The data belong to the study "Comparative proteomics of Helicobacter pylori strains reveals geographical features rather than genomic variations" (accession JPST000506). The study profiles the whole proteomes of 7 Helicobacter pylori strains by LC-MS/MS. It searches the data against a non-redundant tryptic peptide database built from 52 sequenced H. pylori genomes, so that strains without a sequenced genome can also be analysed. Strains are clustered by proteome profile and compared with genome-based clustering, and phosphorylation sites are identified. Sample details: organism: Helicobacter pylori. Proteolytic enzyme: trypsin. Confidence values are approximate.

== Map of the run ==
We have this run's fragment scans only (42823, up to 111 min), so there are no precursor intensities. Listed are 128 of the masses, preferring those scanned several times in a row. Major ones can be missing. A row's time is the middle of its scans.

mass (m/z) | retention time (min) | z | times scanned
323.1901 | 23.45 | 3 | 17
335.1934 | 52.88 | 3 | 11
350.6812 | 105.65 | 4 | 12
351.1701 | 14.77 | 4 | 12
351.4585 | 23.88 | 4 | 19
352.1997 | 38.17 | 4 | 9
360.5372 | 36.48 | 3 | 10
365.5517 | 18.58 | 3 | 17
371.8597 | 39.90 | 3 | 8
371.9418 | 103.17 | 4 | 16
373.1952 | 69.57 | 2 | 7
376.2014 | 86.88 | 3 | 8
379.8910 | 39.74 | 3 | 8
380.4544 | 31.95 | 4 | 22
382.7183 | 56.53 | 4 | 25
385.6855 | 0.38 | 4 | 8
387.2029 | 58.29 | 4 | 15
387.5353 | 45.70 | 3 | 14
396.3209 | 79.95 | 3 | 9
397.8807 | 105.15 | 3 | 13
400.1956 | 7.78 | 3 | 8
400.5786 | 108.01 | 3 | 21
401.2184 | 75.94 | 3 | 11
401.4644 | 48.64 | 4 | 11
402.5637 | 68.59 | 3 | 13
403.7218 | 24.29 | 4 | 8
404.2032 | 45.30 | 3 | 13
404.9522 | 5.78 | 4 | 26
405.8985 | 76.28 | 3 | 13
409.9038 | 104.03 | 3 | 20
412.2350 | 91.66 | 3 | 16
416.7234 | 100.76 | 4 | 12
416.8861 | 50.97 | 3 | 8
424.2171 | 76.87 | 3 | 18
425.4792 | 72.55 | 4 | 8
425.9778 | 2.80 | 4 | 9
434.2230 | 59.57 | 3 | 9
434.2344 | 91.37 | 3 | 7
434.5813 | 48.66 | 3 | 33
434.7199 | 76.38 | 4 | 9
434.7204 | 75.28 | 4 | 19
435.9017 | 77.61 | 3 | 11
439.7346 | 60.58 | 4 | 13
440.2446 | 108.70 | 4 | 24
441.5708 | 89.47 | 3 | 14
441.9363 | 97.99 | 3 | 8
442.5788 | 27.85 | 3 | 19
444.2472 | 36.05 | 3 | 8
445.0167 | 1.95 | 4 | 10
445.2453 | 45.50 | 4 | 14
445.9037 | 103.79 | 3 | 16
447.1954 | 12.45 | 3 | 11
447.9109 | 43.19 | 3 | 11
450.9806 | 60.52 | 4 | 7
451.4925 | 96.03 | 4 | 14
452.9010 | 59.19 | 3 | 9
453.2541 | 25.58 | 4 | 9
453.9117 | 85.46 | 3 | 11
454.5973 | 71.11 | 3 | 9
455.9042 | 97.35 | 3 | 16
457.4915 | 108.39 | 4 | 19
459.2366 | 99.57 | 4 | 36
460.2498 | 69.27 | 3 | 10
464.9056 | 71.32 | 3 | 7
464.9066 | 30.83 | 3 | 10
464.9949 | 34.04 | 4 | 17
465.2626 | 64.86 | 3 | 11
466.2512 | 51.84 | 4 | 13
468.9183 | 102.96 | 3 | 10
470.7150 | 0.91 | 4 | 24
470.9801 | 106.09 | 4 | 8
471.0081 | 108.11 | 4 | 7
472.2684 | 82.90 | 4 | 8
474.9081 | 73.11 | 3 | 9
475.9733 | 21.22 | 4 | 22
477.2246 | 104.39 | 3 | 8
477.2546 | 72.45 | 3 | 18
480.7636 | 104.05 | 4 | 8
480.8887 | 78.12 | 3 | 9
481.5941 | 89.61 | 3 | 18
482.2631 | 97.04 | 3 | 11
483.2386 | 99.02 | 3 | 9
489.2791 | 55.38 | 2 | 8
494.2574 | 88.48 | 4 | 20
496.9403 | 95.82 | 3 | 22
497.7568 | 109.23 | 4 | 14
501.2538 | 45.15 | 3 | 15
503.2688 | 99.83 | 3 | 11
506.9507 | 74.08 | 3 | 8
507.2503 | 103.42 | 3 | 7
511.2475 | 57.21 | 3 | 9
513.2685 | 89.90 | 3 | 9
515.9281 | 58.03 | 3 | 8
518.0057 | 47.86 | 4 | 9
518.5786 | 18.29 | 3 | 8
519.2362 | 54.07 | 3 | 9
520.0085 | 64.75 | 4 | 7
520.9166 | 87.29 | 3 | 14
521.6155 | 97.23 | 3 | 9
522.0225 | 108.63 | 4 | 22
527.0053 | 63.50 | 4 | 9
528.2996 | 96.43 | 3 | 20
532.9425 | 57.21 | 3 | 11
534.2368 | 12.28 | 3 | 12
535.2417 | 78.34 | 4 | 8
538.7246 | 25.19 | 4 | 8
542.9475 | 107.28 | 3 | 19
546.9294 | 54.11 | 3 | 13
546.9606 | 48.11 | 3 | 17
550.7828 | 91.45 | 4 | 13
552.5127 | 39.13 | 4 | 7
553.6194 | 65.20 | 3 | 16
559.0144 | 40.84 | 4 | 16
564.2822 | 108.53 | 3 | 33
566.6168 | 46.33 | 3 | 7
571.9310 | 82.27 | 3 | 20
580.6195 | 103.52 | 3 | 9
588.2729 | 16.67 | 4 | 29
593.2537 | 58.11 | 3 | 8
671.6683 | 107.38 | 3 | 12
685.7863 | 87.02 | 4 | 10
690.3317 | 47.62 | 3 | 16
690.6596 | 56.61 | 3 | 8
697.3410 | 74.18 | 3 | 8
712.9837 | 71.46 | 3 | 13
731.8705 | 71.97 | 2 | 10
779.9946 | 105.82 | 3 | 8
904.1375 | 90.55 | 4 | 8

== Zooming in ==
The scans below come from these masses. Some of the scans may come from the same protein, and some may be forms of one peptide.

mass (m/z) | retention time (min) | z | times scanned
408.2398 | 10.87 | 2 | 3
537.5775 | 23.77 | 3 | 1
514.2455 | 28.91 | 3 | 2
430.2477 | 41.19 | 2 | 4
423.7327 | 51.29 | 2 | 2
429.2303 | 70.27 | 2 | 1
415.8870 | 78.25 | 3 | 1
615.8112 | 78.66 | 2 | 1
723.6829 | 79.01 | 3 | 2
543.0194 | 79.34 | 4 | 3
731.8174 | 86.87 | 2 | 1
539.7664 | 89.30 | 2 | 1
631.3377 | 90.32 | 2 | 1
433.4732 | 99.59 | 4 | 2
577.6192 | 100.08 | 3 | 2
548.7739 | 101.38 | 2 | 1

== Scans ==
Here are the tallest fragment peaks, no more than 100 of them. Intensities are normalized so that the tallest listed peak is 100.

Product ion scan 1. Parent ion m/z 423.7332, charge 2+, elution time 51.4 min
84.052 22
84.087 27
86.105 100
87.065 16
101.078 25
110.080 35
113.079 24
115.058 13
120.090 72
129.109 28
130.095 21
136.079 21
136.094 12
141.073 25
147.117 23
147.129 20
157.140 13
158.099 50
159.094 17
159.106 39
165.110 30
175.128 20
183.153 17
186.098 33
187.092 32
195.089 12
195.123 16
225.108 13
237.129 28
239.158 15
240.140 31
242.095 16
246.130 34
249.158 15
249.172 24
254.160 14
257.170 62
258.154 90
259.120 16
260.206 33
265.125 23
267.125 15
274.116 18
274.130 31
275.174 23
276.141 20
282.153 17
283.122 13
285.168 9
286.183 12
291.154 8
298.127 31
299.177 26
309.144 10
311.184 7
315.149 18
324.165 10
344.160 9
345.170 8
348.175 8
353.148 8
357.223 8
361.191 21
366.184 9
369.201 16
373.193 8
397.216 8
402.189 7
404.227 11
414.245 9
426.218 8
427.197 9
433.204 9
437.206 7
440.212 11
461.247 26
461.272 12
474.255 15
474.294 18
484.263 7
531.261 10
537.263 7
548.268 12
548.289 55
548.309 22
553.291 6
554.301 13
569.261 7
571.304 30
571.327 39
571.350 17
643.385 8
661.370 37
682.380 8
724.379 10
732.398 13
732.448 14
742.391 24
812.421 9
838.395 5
Peak identities:
- W immonium, 159.094
- y2, 275.174
- b3, 299.177
- y3, 461.247
- y4-NH3, 531.261
- y4, 548.289
- y5, 661.370
- y6, 732.398
Peptide call: NALSWQK
Confidence: probable, 90%
Runners-up: none close
Source protein: NADH-quinone oxidoreductase subunit (F7209_05265, A0ABD6HJ51)

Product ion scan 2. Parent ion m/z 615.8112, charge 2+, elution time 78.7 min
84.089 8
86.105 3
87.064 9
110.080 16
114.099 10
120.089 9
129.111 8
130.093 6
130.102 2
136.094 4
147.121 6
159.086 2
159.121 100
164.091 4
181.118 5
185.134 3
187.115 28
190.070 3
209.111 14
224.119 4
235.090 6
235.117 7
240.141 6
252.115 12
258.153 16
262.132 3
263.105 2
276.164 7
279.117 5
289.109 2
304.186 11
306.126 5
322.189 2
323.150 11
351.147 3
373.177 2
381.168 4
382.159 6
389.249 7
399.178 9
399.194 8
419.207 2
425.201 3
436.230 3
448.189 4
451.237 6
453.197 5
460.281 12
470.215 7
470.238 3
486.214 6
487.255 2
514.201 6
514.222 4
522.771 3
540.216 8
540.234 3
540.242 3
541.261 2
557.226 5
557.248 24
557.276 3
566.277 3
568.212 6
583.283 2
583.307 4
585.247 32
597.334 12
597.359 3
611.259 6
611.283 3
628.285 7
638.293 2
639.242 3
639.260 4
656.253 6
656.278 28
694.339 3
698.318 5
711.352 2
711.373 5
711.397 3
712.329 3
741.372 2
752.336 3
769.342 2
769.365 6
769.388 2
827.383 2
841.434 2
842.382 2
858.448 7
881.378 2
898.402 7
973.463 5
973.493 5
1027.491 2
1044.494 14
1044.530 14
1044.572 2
Peak identities:
- b4, 373.177
- y4, 460.281
- y5, 597.334
- y6-NH3, 694.339
- y6, 711.373
- y7-NH3, 841.434
- b8, 842.382
- y7, 858.448
- y8, 973.463
- y9-NH3, 1027.491
- y9, 1044.494
Peptide call: SVADFNHALEK
Confidence: probable, 90%
Runners-up: none close
Source protein: HtrA (htrA, A0A5P6A7E8)

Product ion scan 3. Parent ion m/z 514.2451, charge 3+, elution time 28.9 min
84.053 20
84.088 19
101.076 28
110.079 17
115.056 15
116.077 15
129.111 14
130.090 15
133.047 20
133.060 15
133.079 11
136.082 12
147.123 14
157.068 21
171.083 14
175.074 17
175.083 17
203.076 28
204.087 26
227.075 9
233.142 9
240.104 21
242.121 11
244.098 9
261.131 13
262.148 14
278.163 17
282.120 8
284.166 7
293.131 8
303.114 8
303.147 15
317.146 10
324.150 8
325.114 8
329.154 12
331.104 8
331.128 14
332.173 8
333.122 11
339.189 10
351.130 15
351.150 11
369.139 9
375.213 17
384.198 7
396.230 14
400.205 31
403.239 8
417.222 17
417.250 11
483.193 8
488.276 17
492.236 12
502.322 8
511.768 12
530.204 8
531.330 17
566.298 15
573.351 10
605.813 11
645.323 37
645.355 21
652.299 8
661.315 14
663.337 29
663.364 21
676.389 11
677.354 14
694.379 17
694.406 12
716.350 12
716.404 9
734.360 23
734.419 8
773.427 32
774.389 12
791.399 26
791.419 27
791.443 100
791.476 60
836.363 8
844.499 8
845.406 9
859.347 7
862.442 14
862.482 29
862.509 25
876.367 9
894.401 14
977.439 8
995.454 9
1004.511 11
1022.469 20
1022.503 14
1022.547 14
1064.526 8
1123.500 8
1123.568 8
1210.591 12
Peak identities:
- a2, 175.074
- internal-QST, 317.146
- b3, 331.128
- internal-TC(+57.02)A, 333.122
- y5-NH3++, 339.189
- y6++, 396.230
- y4, 531.330
- y11-NH3++, 661.315
- y5-H2O, 676.389
- y5-NH3, 677.354
- y5, 694.379
- y6-H2O, 773.427
- y6, 791.443
- y7, 862.482
- y8-H2O, 1004.511
- y8, 1022.503
- y9, 1123.568
- y10, 1210.591
Peptide call: SDQSTC(+57.02)APYRIDK
Confidence: confident, 99%
Runners-up: none close
Source protein: Nickel-dependent hydrogenase large subunit (F7218_07490, A0A7K1P1Y1)

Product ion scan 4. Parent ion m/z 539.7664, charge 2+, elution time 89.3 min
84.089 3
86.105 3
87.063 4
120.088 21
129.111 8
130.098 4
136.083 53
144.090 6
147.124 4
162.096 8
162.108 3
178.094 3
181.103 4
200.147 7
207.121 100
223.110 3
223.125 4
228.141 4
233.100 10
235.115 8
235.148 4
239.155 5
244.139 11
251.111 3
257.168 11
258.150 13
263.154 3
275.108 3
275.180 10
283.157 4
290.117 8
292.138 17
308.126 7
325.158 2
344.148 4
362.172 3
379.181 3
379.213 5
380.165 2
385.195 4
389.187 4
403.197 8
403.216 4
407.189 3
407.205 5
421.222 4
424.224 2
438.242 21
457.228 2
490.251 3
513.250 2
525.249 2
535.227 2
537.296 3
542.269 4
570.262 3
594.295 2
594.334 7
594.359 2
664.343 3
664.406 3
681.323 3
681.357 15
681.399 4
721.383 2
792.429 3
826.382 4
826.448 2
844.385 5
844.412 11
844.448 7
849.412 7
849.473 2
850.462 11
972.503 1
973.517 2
Peak identities:
- y2-NH3, 258.150
- b3-H2O, 380.165
- y3, 438.242
- y4, 537.296
- y5, 594.334
- y6-NH3, 664.343
- y6, 681.357
- y7, 844.412
Peptide call: SFYSGVYQK
Confidence: probable, 90%
Runners-up: none close
Source protein: SDR family oxidoreductase (F7218_07675, A0A7K1P1Z2)

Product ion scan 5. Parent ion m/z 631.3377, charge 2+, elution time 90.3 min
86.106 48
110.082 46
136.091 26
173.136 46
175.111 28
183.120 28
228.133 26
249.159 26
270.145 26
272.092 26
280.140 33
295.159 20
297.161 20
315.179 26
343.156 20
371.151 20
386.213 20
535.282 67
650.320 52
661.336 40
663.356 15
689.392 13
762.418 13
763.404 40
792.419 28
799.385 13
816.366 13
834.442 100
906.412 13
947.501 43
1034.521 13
Peak identities:
- b2, 228.133
- b3-H2O, 297.161
- y5, 535.282
- y6, 650.320
- y7, 763.404
- y8, 834.442
- y9, 947.501
Peptide call: LNSIAIDSSVSR
Confidence: confident, 99%
Runners-up: none close
Source protein: site-specific DNA-methyltransferase (adenine-specific) (EGV97_02325, A0A7Z6YBZ4)

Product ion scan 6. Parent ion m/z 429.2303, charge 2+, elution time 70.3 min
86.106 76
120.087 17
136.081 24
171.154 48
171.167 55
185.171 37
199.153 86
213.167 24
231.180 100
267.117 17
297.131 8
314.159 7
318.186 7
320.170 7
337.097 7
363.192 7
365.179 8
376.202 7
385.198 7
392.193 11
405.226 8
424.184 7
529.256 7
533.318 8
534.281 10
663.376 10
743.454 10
Peak identities: none made
Peptide call: unidentified

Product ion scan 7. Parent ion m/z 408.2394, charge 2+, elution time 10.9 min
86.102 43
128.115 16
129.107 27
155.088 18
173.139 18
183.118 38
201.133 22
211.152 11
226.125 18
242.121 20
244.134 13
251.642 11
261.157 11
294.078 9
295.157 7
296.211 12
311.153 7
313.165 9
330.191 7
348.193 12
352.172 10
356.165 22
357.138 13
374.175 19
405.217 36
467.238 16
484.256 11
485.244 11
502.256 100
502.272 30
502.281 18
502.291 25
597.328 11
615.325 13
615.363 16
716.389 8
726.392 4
Peak identities:
- y2-NH3, 244.134
- y2, 261.157
- y3, 348.193
- y4, 405.217
- y5-H2O, 484.256
- y5-NH3, 485.244
- y5, 502.256
- y6-H2O, 597.328
- y7, 716.389
Peptide call: VTIPGSNK
Confidence: confident, 99%
Runners-up: none close
Source protein: HtrA (htrA, A0A5P6A7E8)

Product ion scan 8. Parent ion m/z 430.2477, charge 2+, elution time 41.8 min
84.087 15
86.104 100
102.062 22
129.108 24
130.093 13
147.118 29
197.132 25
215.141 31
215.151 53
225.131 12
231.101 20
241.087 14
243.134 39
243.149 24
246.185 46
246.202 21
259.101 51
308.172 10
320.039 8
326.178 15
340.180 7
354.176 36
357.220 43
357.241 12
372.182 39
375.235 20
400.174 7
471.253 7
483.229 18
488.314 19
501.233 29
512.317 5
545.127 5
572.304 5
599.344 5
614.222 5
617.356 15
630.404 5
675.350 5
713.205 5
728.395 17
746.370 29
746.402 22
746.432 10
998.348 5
Peak identities:
- a2, 215.141
- b2, 243.134
- y2, 246.185
- y3-H2O, 357.220
- b3, 372.182
- internal-EIEV, 471.253
- y4, 488.314
- y5-H2O, 599.344
- y5, 617.356
- y6-H2O, 728.395
- y6, 746.402
Peptide call: IEEIEVK
Confidence: probable, 95%
Runners-up: none close
Source protein: a variant or close relative of HtrA (htrA, A0A5P6A7E8)

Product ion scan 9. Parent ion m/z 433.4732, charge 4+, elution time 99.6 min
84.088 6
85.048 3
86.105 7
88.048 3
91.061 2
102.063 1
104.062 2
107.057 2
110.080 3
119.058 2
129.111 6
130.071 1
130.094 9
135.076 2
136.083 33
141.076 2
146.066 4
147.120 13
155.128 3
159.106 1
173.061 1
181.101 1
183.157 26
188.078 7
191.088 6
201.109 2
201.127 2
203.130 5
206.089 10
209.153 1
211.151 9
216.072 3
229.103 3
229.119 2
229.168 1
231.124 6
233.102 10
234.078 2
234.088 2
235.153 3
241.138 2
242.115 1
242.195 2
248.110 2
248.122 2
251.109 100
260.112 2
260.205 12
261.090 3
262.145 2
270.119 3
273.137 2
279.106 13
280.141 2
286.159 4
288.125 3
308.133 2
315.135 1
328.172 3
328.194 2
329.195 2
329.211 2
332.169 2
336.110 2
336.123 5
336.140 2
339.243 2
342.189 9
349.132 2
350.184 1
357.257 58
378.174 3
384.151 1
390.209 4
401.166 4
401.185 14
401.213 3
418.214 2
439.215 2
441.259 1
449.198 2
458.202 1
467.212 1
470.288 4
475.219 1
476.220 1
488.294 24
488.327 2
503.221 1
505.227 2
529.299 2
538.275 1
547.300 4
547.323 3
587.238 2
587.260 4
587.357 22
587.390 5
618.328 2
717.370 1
Peak identities:
- b3, 336.123
- y7-H2O++, 350.184
- b4, 449.198
- y5, 505.227
- y7, 717.370
Peptide call: DGYIVTNNHVIDGADK
Confidence: probable, 90%
Runners-up: none close
Source protein: HtrA (htrA, A0A5P6A7E8)

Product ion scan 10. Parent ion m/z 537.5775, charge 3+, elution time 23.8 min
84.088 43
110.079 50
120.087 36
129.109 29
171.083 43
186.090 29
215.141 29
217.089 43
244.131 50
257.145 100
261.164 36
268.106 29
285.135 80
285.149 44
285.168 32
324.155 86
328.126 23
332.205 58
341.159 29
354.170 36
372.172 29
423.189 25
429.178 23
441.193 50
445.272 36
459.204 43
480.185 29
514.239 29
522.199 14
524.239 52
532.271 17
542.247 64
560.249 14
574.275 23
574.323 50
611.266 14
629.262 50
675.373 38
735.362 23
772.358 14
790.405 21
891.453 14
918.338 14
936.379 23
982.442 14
Peak identities:
- y2-NH3, 244.131
- a2, 257.145
- b2, 285.135
- b3, 372.172
- internal-FSST, 423.189
- b4-H2O, 441.193
- y4, 445.272
- b4, 459.204
- b5-H2O, 542.247
- b5, 560.249
- y5, 574.323
- y11-H2O++, 611.266
- y6, 675.373
- y7, 790.405
- y8, 891.453
- b8-H2O, 918.338
Peptide call: HFSSTC(+57.02)TDTELANK
Confidence: confident, 99%
Runners-up: none close
Source protein: Response regulator (EC547_02160, A0AB37V143)

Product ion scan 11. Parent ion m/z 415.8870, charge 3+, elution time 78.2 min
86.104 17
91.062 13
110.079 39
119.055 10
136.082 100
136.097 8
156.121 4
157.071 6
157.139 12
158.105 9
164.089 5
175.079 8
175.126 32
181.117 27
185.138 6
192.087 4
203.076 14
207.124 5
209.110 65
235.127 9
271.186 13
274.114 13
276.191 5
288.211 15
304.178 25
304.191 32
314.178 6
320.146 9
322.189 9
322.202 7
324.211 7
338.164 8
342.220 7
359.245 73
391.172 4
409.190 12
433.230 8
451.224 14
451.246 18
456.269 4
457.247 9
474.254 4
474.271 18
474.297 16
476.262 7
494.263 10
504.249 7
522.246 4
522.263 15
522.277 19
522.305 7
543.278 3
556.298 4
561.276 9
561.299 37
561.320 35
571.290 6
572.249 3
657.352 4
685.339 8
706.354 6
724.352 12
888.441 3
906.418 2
Peak identities:
- b3-H2O, 304.178
- b3, 322.189
- y3-NH3, 342.220
- y3, 359.245
- b4, 451.224
- y4-NH3, 457.247
- y4, 474.271
- b5-H2O, 504.249
- b5, 522.263
- y5, 561.299
- b6, 685.339
- y6-H2O, 706.354
- y6, 724.352
- y8-H2O, 906.418
Peptide call: HALEAYSDALR
Confidence: confident, 99%
Runners-up: none close
Source protein: SDR family oxidoreductase (F7218_07675, A0A7K1P1Z2)

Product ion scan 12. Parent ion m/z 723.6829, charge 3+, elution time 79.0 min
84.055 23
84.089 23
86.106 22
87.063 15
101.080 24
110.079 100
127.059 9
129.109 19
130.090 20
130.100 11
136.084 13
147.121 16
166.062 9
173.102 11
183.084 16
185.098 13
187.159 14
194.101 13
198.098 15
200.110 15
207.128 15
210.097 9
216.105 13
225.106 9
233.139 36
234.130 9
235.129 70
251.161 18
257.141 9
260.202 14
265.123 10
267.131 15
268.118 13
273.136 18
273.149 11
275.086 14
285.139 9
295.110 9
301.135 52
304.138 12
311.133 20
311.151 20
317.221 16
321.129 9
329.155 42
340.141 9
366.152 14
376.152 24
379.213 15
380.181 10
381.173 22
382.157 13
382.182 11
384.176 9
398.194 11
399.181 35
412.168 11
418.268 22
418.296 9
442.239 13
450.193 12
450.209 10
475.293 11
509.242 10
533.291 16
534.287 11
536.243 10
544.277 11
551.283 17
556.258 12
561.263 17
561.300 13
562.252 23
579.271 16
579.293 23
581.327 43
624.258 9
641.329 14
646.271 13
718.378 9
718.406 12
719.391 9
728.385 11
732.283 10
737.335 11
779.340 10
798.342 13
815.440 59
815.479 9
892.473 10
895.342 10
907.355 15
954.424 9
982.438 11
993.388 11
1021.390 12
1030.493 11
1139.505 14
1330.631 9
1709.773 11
Peak identities:
- b3-H2O, 311.133
- y3, 317.221
- y4, 418.268
- b10-H2O++, 561.263
- b5-NH3, 562.252
- b5, 579.293
- y5, 581.327
- y6, 718.378
- y7, 815.440
- b8, 954.424
- b10, 1139.505
- y12, 1330.631
- y15-H2O, 1709.773
Peptide call: EAQLHPYDGQTNPHYTGLK
Confidence: confident, 99%
Runners-up: none close
Source protein: Nickel-dependent hydrogenase large subunit (F7218_07490, A0A7K1P1Y1)

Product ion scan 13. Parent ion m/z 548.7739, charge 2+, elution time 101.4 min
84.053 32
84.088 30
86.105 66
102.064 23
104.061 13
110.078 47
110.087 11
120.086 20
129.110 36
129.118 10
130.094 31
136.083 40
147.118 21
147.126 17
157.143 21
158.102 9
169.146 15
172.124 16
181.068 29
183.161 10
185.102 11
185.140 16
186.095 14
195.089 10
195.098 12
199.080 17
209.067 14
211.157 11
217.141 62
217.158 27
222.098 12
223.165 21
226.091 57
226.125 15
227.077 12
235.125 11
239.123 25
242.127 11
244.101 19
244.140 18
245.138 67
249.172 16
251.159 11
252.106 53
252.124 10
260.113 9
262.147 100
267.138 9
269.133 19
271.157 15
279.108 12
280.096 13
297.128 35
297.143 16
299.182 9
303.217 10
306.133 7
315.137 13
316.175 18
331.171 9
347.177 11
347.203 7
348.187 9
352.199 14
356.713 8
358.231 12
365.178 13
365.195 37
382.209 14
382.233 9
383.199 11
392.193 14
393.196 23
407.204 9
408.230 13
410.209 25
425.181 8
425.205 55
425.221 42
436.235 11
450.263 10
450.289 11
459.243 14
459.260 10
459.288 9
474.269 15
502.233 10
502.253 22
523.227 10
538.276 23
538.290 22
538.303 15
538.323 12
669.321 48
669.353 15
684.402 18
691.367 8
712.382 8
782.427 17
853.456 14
Peak identities:
- b3, 315.137
- y6-NH3++, 383.199
- b4-H2O, 410.209
- y3, 425.205
- y4, 538.290
- y5, 669.321
- y6, 782.427
- y7, 853.456
Peptide call: ENAIMIYDK
Confidence: possible, 45%
Runners-up: ENALMIYDK (possible, 45%)
Leucine and isoleucine cannot be told apart here.
Source protein: Putative beta-lactamase HcpE (hcpE, O25021)

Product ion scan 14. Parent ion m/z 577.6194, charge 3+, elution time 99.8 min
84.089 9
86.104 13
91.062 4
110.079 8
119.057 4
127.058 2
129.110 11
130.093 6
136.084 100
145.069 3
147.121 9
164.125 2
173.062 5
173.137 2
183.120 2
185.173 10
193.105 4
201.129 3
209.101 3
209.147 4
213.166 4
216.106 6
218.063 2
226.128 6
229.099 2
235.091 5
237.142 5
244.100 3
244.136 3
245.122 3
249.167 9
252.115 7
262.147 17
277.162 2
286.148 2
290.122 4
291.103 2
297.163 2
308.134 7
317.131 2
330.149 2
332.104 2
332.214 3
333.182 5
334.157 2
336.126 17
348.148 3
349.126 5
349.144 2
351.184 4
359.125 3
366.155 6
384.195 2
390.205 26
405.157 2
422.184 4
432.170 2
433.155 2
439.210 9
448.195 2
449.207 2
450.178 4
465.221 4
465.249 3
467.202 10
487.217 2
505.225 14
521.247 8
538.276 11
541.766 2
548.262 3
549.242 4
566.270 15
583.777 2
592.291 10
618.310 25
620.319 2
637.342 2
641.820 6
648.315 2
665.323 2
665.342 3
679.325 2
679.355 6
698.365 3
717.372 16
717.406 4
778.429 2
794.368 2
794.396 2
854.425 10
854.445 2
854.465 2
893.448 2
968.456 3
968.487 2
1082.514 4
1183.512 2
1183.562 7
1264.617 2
Same neutral mass as scan 9, at another charge and at about the same time. Recurring here: scan 9's b4, y5 and y7.
Peak identities:
- y3, 333.182
- internal-NNH, 366.155
- y4, 390.205
- b4, 449.207
- internal-NNHV, 465.221
- internal-HVID, 465.249
- internal-TNNH, 467.202
- y5-H2O, 487.217
- y5, 505.225
- y10++, 541.766
- b5, 548.262
- y11-NH3++, 583.777
- y11++, 592.291
- y6, 618.310
- y12++, 641.820
- y13++, 698.365
- y7, 717.372
- y8, 854.445
- y9, 968.487
- y10, 1082.514
- y11, 1183.562
- y12-H2O, 1264.617
Peptide call: DGYIVTNNHVIDGADK
Confidence: confident, 99%
Runners-up: none close
Source protein: HtrA (htrA, A0A5P6A7E8)

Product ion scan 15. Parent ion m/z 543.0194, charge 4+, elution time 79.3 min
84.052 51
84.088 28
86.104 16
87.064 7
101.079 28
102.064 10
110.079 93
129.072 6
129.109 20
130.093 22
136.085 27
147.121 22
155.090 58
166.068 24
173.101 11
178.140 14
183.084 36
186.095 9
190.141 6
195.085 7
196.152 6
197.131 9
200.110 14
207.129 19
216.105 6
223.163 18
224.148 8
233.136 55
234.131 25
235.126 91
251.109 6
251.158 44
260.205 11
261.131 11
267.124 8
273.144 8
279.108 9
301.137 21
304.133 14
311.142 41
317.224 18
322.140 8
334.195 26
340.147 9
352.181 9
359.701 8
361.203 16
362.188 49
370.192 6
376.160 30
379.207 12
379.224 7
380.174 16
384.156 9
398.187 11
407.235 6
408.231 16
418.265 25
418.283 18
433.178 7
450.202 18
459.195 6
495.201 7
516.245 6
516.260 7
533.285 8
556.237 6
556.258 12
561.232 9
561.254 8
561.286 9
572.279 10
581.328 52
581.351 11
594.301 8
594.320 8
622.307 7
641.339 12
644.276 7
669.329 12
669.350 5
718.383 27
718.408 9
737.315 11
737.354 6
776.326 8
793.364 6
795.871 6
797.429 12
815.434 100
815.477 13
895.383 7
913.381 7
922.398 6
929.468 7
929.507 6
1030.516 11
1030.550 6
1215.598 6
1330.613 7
The same neutral mass as scan 12, in a different charge state and at about the same time. The peaks in common include that scan's y3, y4, y5, y6, y7 and y12.
Peak identities:
- y3, 317.224
- y6++, 359.701
- y7++, 408.231
- y4, 418.265
- b10-H2O++, 561.254
- b5-H2O, 561.286
- y5, 581.328
- y6, 718.383
- y14++, 795.871
- y7-H2O, 797.429
- y7, 815.434
- y8, 929.468
- y9, 1030.516
- y11, 1215.598
- y12, 1330.613
Peptide call: EAQLHPYDGQTNPHYTGLK
Confidence: confident, 99%
Runners-up: none close
Source protein: Nickel-dependent hydrogenase large subunit (F7218_07490, A0A7K1P1Y1)

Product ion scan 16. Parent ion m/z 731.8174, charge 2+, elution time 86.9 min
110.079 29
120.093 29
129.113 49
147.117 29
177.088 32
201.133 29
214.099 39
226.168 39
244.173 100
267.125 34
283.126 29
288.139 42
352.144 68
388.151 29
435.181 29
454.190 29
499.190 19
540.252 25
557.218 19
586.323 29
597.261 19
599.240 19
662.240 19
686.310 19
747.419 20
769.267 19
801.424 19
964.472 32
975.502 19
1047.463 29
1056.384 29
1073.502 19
Peak identities:
- y6, 586.323
- b5, 662.240
- y8, 801.424
- y9, 964.472
Peptide call: M(+15.99)GFM(+15.99)YSQGDAVPK
Confidence: probable, 90%
Runners-up: none close
Source protein: Putative beta-lactamase HcpE (hcpE, O25021)

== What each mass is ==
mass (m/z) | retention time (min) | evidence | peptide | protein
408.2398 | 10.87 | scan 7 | VTIPGSNK | htrA
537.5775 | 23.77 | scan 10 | HFSSTC(+57.02)TDTELANK | Response regulator (A0AB37V143)
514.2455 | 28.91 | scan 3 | SDQSTC(+57.02)APYRIDK | Nickel-dependent hydrogenase large subunit (A0A7K1P1Y1)
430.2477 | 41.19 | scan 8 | IEEIEVK | a variant or close relative of htrA
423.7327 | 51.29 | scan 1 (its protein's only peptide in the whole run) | NALSWQK | NADH-quinone oxidoreductase subunit (A0ABD6HJ51) (rests on one peptide)
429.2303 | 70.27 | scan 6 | no label | -
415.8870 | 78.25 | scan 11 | HALEAYSDALR | SDR family oxidoreductase (A0A7K1P1Z2)
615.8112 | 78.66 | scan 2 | SVADFNHALEK | htrA
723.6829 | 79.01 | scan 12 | EAQLHPYDGQTNPHYTGLK | Nickel-dependent hydrogenase large subunit (A0A7K1P1Y1)
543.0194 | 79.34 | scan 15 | EAQLHPYDGQTNPHYTGLK | Nickel-dependent hydrogenase large subunit (A0A7K1P1Y1)
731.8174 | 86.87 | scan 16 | M(+15.99)GFM(+15.99)YSQGDAVPK | hcpE
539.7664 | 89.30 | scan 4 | SFYSGVYQK | SDR family oxidoreductase (A0A7K1P1Z2)
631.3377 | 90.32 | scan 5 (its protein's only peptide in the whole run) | LNSIAIDSSVSR | site-specific DNA-methyltransferase (adenine-specific) (A0A7Z6YBZ4) (rests on one peptide)
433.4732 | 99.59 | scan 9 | DGYIVTNNHVIDGADK | htrA
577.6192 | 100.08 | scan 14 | DGYIVTNNHVIDGADK | htrA
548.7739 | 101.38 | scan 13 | ENAIMIYDK (I or L uncertain) | hcpE

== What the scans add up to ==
- Scans 2, 7, 8, 9 and 14: 4 peptides of HtrA (htrA, A0A5P6A7E8) or of its close relatives.
- Scans 3, 12 and 15: 2 peptides of Nickel-dependent hydrogenase large subunit (F7218_07490, A0A7K1P1Y1). These scans cover residues 333-351 and 458-470 of its 578 residues.
- Scans 4 and 11: 2 peptides of SDR family oxidoreductase (F7218_07675, A0A7K1P1Z2). These scans cover residues 156-166 and 212-220 of its 280 residues.
- Scans 13 and 16: 2 peptides of Putative beta-lactamase HcpE (hcpE, O25021). These scans cover residues 281-293 and 328-336 of its 355 residues.